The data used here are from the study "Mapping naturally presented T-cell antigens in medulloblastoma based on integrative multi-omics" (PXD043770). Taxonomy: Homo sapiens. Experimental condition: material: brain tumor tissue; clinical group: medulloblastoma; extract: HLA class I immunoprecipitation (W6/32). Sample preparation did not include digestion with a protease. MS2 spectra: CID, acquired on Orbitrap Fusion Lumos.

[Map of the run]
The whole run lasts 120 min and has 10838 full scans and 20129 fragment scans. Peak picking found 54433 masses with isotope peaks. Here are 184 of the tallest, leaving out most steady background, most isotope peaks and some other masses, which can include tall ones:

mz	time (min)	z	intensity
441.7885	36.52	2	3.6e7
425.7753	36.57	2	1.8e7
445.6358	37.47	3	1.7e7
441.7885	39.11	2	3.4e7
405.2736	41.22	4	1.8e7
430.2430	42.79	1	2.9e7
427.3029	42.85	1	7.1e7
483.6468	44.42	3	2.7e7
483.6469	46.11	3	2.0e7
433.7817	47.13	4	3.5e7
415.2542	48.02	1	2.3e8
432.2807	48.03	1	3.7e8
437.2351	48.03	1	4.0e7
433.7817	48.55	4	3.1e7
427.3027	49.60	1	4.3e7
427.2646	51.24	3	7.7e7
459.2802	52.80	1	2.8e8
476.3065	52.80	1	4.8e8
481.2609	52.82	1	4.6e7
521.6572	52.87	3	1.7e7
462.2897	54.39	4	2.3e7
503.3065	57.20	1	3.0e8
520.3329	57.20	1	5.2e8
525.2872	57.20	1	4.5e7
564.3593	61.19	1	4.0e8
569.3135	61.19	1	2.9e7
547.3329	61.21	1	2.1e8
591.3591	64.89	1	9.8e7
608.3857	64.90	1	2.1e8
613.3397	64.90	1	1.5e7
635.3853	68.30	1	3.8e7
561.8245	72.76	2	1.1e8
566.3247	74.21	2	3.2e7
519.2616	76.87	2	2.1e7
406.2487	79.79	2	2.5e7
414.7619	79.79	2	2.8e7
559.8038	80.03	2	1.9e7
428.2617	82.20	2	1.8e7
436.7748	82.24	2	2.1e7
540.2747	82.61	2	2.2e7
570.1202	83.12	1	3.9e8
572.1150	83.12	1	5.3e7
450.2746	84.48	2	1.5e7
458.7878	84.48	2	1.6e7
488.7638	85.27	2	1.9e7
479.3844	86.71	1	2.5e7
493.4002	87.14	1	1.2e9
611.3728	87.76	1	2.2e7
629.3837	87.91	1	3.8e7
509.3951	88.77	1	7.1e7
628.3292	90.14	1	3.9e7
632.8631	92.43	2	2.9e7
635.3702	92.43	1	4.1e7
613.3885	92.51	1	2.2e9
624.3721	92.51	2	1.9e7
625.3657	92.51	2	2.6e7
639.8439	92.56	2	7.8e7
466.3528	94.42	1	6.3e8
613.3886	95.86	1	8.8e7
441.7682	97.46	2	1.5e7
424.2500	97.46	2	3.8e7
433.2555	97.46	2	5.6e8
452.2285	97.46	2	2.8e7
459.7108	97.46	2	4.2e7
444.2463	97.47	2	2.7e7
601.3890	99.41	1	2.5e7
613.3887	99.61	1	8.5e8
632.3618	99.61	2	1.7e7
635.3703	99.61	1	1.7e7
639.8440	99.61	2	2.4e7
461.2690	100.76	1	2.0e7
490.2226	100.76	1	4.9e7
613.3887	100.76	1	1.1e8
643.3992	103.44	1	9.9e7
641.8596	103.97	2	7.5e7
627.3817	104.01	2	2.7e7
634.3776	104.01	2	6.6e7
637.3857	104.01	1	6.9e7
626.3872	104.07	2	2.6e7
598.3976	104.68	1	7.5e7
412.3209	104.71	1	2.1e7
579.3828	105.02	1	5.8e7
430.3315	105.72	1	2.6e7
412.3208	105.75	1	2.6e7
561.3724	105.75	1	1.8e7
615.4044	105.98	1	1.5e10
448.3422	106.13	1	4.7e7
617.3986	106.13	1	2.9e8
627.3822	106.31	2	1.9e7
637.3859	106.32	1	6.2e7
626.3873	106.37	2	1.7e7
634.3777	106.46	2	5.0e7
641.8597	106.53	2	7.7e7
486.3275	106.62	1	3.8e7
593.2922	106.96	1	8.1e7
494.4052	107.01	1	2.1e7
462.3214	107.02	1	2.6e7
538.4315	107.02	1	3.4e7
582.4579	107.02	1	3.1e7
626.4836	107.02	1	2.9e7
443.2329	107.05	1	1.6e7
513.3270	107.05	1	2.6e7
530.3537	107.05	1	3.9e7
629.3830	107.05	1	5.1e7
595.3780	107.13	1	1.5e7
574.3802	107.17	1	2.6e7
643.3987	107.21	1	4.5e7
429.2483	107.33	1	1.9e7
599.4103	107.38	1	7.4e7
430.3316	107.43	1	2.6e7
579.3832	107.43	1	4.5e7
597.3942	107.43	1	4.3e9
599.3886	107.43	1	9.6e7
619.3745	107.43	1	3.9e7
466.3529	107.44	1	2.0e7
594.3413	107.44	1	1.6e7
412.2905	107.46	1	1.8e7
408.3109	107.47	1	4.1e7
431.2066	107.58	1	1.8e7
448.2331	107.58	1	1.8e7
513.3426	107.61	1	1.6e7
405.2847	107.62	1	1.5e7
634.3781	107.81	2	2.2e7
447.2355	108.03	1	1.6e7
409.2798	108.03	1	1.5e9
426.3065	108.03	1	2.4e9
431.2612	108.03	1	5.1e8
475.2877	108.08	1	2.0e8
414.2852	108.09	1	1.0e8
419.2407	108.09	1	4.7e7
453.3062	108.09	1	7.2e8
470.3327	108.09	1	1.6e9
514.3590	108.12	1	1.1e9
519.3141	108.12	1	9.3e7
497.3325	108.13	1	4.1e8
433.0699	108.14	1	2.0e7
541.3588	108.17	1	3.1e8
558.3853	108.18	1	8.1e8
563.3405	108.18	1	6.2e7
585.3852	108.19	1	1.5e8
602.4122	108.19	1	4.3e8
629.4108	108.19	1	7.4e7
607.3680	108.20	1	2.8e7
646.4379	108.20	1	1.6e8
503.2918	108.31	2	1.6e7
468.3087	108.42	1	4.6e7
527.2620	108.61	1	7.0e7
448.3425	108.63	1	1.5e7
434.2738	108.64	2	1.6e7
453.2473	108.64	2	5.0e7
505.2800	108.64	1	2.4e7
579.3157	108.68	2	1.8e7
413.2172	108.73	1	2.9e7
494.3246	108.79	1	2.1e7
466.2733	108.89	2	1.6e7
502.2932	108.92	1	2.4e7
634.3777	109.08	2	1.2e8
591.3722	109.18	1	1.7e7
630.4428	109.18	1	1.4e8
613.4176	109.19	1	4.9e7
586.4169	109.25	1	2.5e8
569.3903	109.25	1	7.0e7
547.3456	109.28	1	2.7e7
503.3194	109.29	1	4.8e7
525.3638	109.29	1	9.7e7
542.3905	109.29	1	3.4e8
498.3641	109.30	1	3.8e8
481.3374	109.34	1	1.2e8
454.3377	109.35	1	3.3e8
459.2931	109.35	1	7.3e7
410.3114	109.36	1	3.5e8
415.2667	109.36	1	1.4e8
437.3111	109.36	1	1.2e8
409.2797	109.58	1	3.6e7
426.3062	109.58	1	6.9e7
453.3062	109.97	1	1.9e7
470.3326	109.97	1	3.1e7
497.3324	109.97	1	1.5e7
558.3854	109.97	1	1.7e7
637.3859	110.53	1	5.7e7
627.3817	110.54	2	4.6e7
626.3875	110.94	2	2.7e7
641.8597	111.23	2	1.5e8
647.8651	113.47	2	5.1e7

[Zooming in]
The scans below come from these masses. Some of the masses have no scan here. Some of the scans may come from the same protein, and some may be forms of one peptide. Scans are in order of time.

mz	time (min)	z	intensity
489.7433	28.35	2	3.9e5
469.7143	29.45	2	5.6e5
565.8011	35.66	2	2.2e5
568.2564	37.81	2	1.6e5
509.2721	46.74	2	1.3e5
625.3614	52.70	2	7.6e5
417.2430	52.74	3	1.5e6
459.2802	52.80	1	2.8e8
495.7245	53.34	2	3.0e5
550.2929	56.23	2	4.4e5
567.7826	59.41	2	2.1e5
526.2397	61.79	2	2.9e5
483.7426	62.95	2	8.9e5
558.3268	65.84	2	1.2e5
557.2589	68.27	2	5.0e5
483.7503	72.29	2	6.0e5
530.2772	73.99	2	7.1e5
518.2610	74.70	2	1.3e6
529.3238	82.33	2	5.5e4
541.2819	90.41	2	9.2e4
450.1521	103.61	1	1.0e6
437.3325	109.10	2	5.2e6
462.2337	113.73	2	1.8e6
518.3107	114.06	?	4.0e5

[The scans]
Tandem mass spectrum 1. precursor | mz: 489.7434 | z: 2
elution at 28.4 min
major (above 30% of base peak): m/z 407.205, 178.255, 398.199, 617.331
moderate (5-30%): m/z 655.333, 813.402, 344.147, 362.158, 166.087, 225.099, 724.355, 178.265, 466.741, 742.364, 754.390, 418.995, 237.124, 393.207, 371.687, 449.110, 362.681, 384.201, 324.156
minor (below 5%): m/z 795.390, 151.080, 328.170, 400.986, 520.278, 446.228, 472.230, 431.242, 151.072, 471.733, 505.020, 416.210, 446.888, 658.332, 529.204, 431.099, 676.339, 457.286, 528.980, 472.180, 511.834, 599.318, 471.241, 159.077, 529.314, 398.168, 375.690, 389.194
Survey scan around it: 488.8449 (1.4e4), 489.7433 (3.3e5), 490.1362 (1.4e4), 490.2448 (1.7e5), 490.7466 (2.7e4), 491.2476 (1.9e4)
Proposed peptide: SHHPPVSAF, 0.99
Protein: Oxysterol-binding protein-related protein 5 (OSBPL5, Q9H0X9)
Fragment ions: int. SA (159.077), y1 (166.087), b2 (225.099), y2 (237.124), y3 (324.156), b6^2 (328.170), b3-18 (344.147), b3 (362.158), b7-18^2 (362.681), b7^2 (371.687), b8-18^2 (398.199), b8^2 (407.205), int. HPPV (431.242), y8^2 (446.228), y5 (520.278), y6-18 (599.318), y6 (617.331), b6 (655.333), b7-18 (724.355), b7 (742.364), y7 (754.390), b8-18 (795.390), b8 (813.402)

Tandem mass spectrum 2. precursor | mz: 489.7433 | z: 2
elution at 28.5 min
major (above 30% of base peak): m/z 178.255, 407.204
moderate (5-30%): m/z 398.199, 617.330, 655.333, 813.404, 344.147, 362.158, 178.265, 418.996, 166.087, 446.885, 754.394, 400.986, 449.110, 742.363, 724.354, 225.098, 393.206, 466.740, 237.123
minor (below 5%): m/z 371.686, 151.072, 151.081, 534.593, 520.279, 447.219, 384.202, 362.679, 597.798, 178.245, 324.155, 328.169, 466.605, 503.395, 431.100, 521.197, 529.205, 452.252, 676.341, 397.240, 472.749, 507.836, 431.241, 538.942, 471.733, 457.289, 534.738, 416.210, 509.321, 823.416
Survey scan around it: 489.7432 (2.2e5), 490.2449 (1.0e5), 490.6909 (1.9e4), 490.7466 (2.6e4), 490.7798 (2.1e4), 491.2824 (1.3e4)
Same precursor as scan 1 and at about the same time. Shared peaks include scan 1's b8, b8^2, y1, y2, y3, y5, y6 and y7.
Proposed peptide: SHHPPVSAF, 0.99
Protein: Oxysterol-binding protein-related protein 5 (OSBPL5, Q9H0X9)
Fragment ions: y1 (166.087), b2 (225.098), y2 (237.123), y3 (324.155), b6^2 (328.169), b3-18 (344.147), b3 (362.158), b7-18^2 (362.679), b7^2 (371.686), b8-18^2 (398.199), b8^2 (407.204), int. HPPV (431.241), int. PPVSA (452.252), y5 (520.279), y6 (617.330), b6 (655.333), b7-18 (724.354), b7 (742.363), y7 (754.394), b8 (813.404)

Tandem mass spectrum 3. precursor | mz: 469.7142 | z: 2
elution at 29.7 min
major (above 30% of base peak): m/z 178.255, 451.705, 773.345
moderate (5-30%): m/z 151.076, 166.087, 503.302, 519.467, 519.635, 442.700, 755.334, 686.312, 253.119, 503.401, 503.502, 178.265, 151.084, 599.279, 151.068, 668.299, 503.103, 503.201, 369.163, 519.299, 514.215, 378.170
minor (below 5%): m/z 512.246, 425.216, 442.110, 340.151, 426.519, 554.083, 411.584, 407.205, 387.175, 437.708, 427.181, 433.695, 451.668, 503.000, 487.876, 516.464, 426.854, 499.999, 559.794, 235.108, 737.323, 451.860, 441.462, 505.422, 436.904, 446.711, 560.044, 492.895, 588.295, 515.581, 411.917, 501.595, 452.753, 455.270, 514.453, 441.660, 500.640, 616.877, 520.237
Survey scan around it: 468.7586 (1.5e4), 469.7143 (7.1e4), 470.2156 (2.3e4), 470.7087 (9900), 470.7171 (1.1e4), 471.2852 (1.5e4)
Proposed peptide: SHSISSSSF, 0.99
Protein: Reticulon-3 (RTN3, O95197)
Fragment ions: y1 (166.087), y2-18 (235.108), y2 (253.119), y3 (340.151), b8-18^2 (378.170), b8^2 (387.175), b4-18 (407.205), b4 (425.216), y4 (427.181), b5 (512.246), y5 (514.215), b6 (599.279), b7-18 (668.299), b7 (686.312), b8-18 (755.334), b8 (773.345)

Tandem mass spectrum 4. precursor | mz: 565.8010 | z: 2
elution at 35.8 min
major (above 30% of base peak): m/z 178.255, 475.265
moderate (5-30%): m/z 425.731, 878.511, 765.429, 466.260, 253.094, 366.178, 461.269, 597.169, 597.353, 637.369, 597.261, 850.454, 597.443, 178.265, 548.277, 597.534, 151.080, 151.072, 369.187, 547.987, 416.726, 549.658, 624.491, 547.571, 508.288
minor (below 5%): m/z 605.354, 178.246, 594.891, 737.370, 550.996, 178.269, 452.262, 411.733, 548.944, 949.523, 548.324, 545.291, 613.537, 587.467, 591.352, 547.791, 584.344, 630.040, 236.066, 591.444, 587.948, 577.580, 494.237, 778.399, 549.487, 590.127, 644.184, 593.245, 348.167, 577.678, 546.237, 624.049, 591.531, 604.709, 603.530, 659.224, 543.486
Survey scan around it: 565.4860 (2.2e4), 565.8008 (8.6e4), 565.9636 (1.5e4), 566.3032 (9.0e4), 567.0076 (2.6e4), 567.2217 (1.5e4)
Proposed peptide: DHIQSRIVY, 0.99
Protein: 6-phosphofructo-2-kinase/fructose-2,6-bisphosphatase 3 (PFKFB3, Q16875) (or a close relative)
Fragment ions: b2 (253.094), b3-18 (348.167), b3 (366.178), b6^2 (369.187), b7-18^2 (416.726), b7^2 (425.731), b8-18^2 (466.260), b8^2 (475.265), b4 (494.237), y8^2 (508.288), y5 (637.369), b6 (737.370), y6 (765.429), b7 (850.454), y7 (878.511), b8 (949.523)

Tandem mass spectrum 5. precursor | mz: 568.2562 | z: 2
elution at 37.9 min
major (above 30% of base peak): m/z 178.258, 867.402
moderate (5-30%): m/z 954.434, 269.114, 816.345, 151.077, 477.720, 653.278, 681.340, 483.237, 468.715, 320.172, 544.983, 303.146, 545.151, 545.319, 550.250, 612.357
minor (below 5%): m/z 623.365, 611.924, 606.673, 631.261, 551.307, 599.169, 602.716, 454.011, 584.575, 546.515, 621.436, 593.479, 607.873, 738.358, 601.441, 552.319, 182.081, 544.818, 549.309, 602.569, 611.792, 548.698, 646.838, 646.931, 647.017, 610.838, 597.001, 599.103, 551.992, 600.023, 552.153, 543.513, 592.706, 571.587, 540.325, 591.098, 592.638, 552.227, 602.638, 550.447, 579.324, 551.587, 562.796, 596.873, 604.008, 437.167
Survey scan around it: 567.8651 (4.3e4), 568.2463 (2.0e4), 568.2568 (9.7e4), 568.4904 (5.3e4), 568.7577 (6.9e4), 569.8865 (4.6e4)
Proposed peptide: YRYPTGESY, 0.99
Protein: 6-phosphofructo-2-kinase/fructose-2,6-bisphosphatase 3 (PFKFB3, Q16875)
Fragment ions: y1 (182.081), y2 (269.114), b2-17 (303.146), b2 (320.172), y4-18 (437.167), b8-18^2 (468.715), b8^2 (477.720), b3 (483.237), y6 (653.278), b5 (681.340), b6 (738.358), y7 (816.345), b7 (867.402), b8 (954.434)

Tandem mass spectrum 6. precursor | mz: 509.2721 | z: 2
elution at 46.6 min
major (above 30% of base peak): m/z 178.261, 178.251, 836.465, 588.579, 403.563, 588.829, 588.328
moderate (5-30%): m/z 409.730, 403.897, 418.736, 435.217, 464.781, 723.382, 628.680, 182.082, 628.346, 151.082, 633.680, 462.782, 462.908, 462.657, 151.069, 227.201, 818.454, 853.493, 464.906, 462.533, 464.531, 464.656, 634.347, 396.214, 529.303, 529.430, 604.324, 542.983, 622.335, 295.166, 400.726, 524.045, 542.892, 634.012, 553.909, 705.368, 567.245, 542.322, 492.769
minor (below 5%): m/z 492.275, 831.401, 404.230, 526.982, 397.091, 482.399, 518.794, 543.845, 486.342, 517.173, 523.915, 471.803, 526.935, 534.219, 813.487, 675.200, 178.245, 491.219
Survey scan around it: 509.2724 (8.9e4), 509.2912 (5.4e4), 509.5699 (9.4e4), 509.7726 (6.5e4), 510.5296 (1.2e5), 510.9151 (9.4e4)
Proposed peptide: NHIASVTLY, 0.90
Protein: Phagosome assembly factor 1 (PHAF1, Q9BSU1)
Fragment ions: y1 (182.082), y2 (295.166), y3 (396.214), b8-18^2 (409.730), b8^2 (418.736), b6-18 (604.324), b6 (622.335), b7-18 (705.368), b7 (723.382), b8-18 (818.454), b8 (836.465)

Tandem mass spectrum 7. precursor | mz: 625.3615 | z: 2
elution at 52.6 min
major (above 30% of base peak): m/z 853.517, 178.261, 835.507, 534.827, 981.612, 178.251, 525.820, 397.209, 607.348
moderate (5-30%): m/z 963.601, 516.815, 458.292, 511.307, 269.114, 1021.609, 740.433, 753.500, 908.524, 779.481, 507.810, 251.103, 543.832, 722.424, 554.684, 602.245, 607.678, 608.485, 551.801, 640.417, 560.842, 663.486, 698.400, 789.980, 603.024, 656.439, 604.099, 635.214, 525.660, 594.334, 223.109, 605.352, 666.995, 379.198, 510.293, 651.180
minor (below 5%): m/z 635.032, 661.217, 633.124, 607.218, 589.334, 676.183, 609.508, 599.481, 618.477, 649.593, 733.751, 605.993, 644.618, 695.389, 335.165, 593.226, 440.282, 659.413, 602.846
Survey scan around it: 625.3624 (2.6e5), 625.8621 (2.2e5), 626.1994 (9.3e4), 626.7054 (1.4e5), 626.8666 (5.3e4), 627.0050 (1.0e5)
Proposed peptide: EVIERLIKSY, 0.99
Protein: Dynamin-1-like protein (DNM1L, O00429)
Fragment ions: y2-18 (251.103), y2 (269.114), y3-18 (379.198), y3 (397.209), y4 (510.293), y8^2 (511.307), b9-18^2 (525.820), b9^2 (534.827), y9^2 (560.842), b6-18 (722.424), b6 (740.433), y6 (779.481), b7-18 (835.507), b7 (853.517), y7 (908.524), b8-18 (963.601), b8 (981.612), y8 (1021.609)

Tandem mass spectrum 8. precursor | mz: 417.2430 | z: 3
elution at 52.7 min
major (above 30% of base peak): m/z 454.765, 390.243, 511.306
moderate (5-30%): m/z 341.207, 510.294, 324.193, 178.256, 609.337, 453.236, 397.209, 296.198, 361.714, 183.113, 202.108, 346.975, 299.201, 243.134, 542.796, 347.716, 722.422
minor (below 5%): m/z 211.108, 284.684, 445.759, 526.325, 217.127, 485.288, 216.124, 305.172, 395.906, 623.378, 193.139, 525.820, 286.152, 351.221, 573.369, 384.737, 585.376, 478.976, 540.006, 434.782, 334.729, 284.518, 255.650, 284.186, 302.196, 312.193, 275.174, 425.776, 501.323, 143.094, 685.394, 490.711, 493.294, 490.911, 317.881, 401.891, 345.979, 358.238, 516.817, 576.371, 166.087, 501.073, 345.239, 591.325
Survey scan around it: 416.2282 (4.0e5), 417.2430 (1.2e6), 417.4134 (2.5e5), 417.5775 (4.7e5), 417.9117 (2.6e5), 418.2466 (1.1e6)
Same neutral mass as scan 7, at another charge and at about the same time. Recurring here: scan 7's y3, y4 and y8^2.
Proposed peptide: EVIERLIKSY, 0.99
Protein: Dynamin-1-like protein (DNM1L, O00429)
Fragment ions: b2-18 (211.108), int. IE (243.134), y4^2 (255.650), int. ER (286.152), b5-18^2 (305.172), y5^2 (312.193), b3-18 (324.193), y8^3 (341.207), b6-18^2 (361.714), y6^2 (390.243), y3 (397.209), y7-18^2 (445.759), b4-18 (453.236), y7^2 (454.765), y4 (510.294), y8^2 (511.306), b9-18^2 (525.820), b5-18 (609.337), y5 (623.378), b6-18 (722.422)

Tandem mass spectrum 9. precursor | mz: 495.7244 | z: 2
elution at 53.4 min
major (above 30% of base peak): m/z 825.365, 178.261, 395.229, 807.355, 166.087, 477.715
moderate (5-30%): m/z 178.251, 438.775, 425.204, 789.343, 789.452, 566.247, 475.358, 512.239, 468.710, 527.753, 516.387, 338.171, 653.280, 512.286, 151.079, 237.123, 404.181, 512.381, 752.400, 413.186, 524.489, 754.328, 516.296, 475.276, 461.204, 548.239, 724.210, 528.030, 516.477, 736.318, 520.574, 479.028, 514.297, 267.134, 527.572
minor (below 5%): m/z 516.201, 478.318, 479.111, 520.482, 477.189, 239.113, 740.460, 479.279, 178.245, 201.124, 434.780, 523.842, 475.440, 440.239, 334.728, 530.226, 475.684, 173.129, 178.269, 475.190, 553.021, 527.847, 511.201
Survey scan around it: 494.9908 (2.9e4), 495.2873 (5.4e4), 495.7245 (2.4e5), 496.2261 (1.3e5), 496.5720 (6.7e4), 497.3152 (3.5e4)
Proposed peptide: ETFTSSTAF, 0.99
Protein: Paternally-expressed gene 3 protein (PEG3, Q9GZU2)
Fragment ions: y1 (166.087), y2 (237.123), y3 (338.171), y4 (425.204), b4-18 (461.204), y5 (512.239), b5-18 (548.239), b5 (566.247), b6 (653.280), b7-18 (736.318), b7 (754.328), b8-18 (807.355), b8 (825.365)

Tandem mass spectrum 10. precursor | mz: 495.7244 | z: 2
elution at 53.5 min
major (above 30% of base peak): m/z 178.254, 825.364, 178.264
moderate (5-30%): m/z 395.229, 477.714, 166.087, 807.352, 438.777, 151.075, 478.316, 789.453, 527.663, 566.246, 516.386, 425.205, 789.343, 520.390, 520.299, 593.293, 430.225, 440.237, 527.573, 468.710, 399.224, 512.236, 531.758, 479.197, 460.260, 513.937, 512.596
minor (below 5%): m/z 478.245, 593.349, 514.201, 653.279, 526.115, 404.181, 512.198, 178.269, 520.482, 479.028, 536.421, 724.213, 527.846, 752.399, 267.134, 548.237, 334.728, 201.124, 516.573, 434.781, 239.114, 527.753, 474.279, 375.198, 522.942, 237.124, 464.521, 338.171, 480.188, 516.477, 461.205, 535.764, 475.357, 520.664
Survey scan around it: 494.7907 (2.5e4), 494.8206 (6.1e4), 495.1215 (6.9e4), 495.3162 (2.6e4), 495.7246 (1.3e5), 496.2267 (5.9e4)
The same precursor as scan 9 and at about the same time. The peaks in common include scan 9's b5, b6, b8, y1, y2, y3, y4 and y5.
Proposed peptide: ETFTSSTAF, 0.99
Protein: Paternally-expressed gene 3 protein (PEG3, Q9GZU2)
Fragment ions: y1 (166.087), y2 (237.124), y3 (338.171), y4 (425.205), b4-18 (461.205), y5 (512.236), b5-18 (548.237), b5 (566.246), b6 (653.279), b8-18 (807.352), b8 (825.364)

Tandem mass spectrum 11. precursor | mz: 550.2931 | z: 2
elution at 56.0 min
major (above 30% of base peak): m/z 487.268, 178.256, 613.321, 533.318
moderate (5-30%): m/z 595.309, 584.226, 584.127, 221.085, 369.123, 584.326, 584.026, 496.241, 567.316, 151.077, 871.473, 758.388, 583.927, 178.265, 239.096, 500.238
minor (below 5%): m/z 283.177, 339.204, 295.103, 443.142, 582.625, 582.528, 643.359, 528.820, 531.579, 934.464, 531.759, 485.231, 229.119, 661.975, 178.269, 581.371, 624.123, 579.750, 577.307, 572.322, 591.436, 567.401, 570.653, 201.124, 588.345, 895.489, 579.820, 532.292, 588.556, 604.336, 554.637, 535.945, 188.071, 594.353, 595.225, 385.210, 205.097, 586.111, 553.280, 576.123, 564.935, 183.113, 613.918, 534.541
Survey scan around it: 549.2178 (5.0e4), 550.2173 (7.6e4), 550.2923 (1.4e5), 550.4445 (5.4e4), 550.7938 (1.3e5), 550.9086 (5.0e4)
Proposed peptide: EVIDGVPGKW, 0.99
Protein: Myomesin-1 (MYOM1, P52179)
Fragment ions: a2 (201.124), y1 (205.097), b2 (229.119), int. PGK (283.177), int. VIDG (385.210), y4 (487.268), b5-18 (496.241), b6-18 (595.309), b6 (613.321), y6 (643.359), y7 (758.388), y8 (871.473), b9 (895.489)

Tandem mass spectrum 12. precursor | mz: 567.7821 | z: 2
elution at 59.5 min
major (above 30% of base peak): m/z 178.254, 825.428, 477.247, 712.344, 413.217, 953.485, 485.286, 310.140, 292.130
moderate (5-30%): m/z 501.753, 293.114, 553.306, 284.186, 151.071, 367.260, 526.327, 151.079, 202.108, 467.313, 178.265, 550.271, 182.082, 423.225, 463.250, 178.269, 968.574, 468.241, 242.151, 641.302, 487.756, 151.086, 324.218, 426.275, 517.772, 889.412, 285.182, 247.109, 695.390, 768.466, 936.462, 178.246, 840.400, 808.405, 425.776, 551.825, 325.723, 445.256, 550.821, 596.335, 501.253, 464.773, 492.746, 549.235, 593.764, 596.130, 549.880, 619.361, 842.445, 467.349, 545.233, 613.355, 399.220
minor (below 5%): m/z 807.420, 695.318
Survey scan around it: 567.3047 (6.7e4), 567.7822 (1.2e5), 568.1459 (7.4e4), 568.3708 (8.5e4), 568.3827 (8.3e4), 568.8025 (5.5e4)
Proposed peptide: QHIDFAIQY, 0.99
Protein: GPN-loop GTPase 3 (GPN3, Q9UHW5)
Fragment ions: y1 (182.082), int. IQ (242.151), y2-18 (292.130), y2-17 (293.114), y2 (310.140), b7^2 (413.217), y3 (423.225), b8-18^2 (468.241), b8^2 (477.247), b5 (641.302), b6-17 (695.318), b6 (712.344), b7-18 (807.420), b7-17 (808.405), b7 (825.428), b8-17 (936.462), b8 (953.485)

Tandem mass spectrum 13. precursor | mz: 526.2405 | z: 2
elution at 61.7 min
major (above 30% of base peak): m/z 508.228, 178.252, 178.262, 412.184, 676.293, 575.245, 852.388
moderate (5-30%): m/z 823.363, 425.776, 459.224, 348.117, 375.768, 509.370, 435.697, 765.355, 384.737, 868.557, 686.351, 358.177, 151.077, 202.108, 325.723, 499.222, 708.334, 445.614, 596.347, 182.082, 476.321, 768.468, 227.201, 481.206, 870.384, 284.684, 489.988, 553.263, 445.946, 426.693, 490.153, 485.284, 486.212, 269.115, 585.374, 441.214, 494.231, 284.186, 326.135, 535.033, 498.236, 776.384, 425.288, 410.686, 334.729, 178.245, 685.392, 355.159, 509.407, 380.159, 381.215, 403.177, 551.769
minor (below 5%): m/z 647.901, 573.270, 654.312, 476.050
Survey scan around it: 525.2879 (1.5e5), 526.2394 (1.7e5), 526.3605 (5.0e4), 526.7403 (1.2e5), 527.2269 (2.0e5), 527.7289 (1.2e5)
Proposed peptide: unassigned

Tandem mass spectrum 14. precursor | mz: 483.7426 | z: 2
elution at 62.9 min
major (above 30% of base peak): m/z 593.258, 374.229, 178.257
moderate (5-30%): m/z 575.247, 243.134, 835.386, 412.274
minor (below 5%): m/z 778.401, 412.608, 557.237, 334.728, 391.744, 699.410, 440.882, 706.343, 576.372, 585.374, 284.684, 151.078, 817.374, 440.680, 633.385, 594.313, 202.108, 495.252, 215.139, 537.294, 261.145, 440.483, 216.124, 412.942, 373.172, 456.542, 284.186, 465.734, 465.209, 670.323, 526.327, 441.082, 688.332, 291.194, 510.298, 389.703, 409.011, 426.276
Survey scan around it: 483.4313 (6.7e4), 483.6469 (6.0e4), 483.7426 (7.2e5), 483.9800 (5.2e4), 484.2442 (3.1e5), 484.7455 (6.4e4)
Proposed peptide: STPSGYLEL, 0.99
Protein: NBPF family member NBPF1 (NBPF1, Q3BBV0) (or a close relative)
Fragment ions: y2-18 (243.134), y2 (261.145), b4 (373.172), y3 (374.229), y4 (537.294), b6-18 (575.247), b6 (593.258), y5 (594.313), b7-18 (688.332), b7 (706.343), y7 (778.401), b8-18 (817.374), b8 (835.386)

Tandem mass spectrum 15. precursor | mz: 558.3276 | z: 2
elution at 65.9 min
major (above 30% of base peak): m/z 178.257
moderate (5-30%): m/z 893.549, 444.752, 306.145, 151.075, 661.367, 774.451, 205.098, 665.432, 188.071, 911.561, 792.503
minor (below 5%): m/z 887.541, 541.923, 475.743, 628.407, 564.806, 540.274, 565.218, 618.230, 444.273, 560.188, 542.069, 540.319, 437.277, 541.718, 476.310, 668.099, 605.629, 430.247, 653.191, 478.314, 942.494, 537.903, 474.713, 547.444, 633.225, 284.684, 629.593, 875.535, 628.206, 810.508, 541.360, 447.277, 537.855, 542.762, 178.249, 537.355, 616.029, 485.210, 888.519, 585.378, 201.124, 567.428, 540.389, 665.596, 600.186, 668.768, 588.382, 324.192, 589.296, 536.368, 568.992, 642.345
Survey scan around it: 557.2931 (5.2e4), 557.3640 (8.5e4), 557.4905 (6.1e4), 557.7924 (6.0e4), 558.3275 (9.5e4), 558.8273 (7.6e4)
Proposed peptide: EVILKNITW, 0.99
Protein: Dymeclin (DYM, Q7RTS9)
Fragment ions: a2 (201.124), y1 (205.098), y2 (306.145), b3-18 (324.192), b4-18 (437.277), y7^2 (444.273), b8-18^2 (447.277), y5 (661.367), y6 (774.451), b7-18 (792.503), b7 (810.508), y7 (887.541), b8-18 (893.549), b8 (911.561)

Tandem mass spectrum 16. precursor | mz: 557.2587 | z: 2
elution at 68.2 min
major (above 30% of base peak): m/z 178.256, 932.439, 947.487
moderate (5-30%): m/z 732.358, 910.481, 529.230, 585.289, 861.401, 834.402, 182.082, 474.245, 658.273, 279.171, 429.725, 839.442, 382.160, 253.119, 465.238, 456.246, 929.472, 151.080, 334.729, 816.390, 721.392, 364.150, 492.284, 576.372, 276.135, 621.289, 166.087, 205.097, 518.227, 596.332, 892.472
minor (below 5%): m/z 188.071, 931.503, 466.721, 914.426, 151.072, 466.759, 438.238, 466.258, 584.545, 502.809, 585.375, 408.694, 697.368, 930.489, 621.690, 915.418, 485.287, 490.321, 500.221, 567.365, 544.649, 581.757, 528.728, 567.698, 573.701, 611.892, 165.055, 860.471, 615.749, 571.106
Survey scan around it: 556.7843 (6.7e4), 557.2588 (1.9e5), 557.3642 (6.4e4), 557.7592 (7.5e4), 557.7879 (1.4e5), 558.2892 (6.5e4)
Proposed peptide: EVNIEFEAY, 0.99
Protein: BRCA2 and CDKN1A-interacting protein (BCCIP, Q9P287)
Fragment ions: y1 (182.082), y2 (253.119), y3-18 (364.150), y3 (382.160), b4-18 (438.238), b4 (456.246), y4 (529.230), b5 (585.289), y5 (658.273), b6 (732.358), b7 (861.401), b8-18 (914.426), b8-17 (915.418), b8 (932.439)

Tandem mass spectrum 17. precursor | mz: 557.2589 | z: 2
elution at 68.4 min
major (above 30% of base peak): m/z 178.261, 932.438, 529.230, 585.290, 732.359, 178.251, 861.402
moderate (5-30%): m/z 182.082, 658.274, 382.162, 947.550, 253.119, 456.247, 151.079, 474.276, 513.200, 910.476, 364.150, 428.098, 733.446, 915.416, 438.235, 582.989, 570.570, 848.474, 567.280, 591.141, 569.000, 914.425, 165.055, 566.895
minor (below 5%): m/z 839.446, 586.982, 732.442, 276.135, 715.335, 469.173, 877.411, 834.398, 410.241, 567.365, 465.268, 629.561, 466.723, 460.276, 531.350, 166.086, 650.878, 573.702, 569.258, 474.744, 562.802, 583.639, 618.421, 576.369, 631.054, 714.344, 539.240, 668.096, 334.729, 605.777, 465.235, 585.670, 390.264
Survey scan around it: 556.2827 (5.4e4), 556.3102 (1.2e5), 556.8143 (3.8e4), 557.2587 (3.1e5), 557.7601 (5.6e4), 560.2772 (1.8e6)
The same precursor as scan 16 and at about the same time. Shared peaks include scan 16's b6, b7, b8, y1, y2, y3, y4 and y5.
Proposed peptide: EVNIEFEAY, 0.99
Protein: BRCA2 and CDKN1A-interacting protein (BCCIP, Q9P287)
Fragment ions: y1 (182.082), y2 (253.119), y3-18 (364.150), y3 (382.162), b4-18 (438.235), b4 (456.247), y4 (529.230), b5-18 (567.280), b5 (585.290), y5 (658.274), b6-18 (714.344), b6-17 (715.335), b6 (732.359), b7 (861.402), b8-18 (914.425), b8-17 (915.416), b8 (932.438)

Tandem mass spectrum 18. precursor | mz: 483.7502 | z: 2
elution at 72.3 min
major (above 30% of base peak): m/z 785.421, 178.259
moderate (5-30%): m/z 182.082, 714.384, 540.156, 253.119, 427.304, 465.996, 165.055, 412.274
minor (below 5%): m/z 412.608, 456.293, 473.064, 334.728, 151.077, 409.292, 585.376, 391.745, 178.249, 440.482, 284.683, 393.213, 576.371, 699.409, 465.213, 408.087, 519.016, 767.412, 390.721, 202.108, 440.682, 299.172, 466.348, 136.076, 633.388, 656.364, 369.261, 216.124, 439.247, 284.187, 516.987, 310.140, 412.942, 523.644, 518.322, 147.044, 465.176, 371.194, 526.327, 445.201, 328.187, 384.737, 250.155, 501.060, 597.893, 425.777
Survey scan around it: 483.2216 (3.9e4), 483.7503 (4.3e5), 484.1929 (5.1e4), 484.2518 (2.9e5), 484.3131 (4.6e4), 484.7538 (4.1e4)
Proposed peptide: LPFEGGLAY, 0.85; or other, 0.15
Protein: Stabilin-1 (STAB1, Q9NY15)
Fragment ions: imm(Y) (136.076), y1 (182.082), y2 (253.119), int. GGLA (299.172), b7 (714.384), b8-18 (767.412), b8 (785.421)

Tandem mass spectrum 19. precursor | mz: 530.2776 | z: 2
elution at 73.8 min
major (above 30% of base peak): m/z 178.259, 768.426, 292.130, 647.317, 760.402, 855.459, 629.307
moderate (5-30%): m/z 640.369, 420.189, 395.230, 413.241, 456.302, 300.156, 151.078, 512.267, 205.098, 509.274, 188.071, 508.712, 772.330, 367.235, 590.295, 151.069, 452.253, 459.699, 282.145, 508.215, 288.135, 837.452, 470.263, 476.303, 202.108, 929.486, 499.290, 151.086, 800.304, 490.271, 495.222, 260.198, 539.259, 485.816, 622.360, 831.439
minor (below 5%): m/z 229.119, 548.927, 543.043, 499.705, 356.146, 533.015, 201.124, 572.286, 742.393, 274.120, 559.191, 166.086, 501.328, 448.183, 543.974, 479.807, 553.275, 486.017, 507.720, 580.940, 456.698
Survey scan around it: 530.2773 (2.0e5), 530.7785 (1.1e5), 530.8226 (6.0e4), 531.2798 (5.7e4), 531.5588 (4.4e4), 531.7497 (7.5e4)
Proposed peptide: EVALGGLQSW, 0.99
Protein: E3 ubiquitin-protein ligase TRIM35 (TRIM35, Q9UPQ4)
Fragment ions: a2 (201.124), y1 (205.098), b2 (229.119), y2-18 (274.120), b3-18 (282.145), y2 (292.130), b3 (300.156), b4-18 (395.230), b4 (413.241), y3 (420.189), b5-18 (452.253), b5 (470.263), b6-18 (509.274), y5-18 (572.286), y5 (590.295), b7-18 (622.360), y6-18 (629.307), b7 (640.369), y6 (647.317), y7-18 (742.393), y7 (760.402), b8 (768.426), y8 (831.439), b9-18 (837.452), b9 (855.459)

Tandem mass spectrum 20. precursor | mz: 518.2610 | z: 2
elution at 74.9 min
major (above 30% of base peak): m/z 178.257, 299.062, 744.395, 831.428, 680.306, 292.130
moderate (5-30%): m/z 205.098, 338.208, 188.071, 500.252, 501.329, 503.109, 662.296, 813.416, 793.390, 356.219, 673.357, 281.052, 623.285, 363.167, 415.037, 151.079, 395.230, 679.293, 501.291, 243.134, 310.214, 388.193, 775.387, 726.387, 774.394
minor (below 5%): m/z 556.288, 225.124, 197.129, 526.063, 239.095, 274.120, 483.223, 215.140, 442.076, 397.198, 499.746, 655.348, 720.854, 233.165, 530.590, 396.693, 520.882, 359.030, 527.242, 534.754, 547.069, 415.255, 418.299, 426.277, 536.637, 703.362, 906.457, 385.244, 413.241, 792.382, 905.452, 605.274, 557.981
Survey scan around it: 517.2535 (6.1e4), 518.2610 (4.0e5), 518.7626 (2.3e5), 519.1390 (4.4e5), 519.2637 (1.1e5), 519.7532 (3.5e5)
Proposed peptide: EIIGPYASW, 0.99
Protein: Ceramide synthase 5 (CERS5, Q8N5B7)
Fragment ions: y1 (205.098), a2 (215.140), b2-18 (225.124), b2 (243.134), y2-18 (274.120), y2 (292.130), b3-18 (338.208), b3 (356.219), y3 (363.167), a4 (385.244), b4-18 (395.230), b4 (413.241), y5-18 (605.274), y5 (623.285), b6-18 (655.348), y6-18 (662.296), b6 (673.357), y6 (680.306), b7-18 (726.387), b7 (744.395), y7-18 (775.387), y7 (793.390), b8-18 (813.416), b8 (831.428)

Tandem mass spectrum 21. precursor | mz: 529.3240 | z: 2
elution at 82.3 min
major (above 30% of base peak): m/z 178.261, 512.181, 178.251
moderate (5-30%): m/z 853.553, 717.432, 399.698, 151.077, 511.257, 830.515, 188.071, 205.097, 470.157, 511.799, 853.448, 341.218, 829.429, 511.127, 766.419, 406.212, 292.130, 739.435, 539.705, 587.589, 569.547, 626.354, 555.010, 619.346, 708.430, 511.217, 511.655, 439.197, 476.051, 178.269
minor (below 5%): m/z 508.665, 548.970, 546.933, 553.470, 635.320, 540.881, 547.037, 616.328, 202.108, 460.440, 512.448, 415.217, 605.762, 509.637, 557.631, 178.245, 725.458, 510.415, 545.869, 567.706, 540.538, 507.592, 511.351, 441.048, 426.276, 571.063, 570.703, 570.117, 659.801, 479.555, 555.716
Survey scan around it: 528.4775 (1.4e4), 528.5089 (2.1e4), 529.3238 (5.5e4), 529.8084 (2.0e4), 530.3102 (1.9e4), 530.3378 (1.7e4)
Proposed peptide: NLIGTILKW, 0.90
Protein: Rapamycin-insensitive companion of mTOR (RICTOR, Q6R327)
Fragment ions: y1 (205.097), b3 (341.218), b7-17 (708.430), y6 (717.432), b7 (725.458), y7 (830.515), b8 (853.553)
Probable second peptide in the scan: EVPPPVFSW (2+, m/z 529.27): y2 (292.130), y3 (439.197), b6 (619.346), y5 (635.320), b7 (766.419), y7 (829.429), b8 (853.448)

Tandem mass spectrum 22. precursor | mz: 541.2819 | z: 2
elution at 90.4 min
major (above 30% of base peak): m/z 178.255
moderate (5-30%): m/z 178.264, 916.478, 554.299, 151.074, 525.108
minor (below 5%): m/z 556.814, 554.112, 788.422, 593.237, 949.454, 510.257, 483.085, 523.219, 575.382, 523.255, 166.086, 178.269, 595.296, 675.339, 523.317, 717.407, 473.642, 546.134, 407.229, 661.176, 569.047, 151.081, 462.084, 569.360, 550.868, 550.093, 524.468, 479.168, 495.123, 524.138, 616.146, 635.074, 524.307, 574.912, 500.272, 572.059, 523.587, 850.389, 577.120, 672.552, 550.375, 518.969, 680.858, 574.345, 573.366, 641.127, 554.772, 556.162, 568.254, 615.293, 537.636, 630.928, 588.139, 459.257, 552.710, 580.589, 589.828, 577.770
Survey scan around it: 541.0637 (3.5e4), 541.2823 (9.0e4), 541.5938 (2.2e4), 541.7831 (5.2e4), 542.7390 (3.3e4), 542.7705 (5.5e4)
Proposed peptide: ELVGEFLQF, 0.98
Protein: Condensin-2 complex subunit G2 (NCAPG2, Q86XI2)
Fragment ions: y1 (166.086), y3 (407.229), b5-18 (510.257), y4 (554.299), b6 (675.339), b7 (788.422), b8 (916.478)

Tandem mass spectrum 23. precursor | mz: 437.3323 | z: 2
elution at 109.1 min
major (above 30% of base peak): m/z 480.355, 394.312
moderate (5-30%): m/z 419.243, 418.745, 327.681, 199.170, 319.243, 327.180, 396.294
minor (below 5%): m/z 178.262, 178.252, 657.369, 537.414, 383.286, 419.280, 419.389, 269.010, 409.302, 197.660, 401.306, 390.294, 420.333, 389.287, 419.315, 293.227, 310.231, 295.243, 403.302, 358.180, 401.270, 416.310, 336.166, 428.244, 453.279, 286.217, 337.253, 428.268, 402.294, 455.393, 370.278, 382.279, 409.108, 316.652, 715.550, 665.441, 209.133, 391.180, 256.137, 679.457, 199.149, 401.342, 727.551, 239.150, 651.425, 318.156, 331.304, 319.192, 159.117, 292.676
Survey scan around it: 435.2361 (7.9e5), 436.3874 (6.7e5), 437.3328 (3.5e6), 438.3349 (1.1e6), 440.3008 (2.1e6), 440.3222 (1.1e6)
Proposed peptide: none found

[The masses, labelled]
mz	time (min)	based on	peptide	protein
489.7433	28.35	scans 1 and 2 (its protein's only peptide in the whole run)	SHHPPVSAF	OSBPL5 (rests on one peptide)
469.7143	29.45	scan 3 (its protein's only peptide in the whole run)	SHSISSSSF	RTN3 (rests on one peptide)
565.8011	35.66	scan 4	DHIQSRIVY	PFKFB3 (or a close relative)
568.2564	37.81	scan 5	YRYPTGESY	PFKFB3
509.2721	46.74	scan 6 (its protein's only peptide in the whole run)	NHIASVTLY	PHAF1 (rests on one peptide)
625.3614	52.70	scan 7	EVIERLIKSY	DNM1L
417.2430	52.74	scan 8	EVIERLIKSY	DNM1L
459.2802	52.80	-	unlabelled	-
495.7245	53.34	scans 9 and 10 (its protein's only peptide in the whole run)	ETFTSSTAF	PEG3 (rests on one peptide)
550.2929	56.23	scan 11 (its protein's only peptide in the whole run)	EVIDGVPGKW	MYOM1 (rests on one peptide)
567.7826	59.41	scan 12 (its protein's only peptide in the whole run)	QHIDFAIQY	GPN3 (rests on one peptide)
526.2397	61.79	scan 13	unlabelled	-
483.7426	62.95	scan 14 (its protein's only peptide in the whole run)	STPSGYLEL	NBPF1 (or a close relative) (rests on one peptide)
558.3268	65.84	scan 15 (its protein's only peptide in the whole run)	EVILKNITW	DYM (rests on one peptide)
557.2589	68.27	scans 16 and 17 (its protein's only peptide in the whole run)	EVNIEFEAY	BCCIP (rests on one peptide)
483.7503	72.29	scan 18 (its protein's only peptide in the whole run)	LPFEGGLAY	STAB1 (rests on one peptide)
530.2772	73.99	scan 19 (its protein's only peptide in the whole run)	EVALGGLQSW	TRIM35 (rests on one peptide)
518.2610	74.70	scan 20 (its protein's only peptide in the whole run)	EIIGPYASW	CERS5 (rests on one peptide)
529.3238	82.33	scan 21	NLIGTILKW	RICTOR
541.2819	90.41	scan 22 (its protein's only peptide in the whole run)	ELVGEFLQF	NCAPG2 (rests on one peptide)
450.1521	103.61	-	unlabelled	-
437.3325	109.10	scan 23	unlabelled	-
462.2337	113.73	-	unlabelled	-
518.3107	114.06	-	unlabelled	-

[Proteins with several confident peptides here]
- Scans 4 and 5: 2 peptides of 6-phosphofructo-2-kinase/fructose-2,6-bisphosphatase 3 (PFKFB3, Q16875). These scans cover residues 229-237 and 355-363 of its 520 residues. 1 of the peptides could also come from a close relative.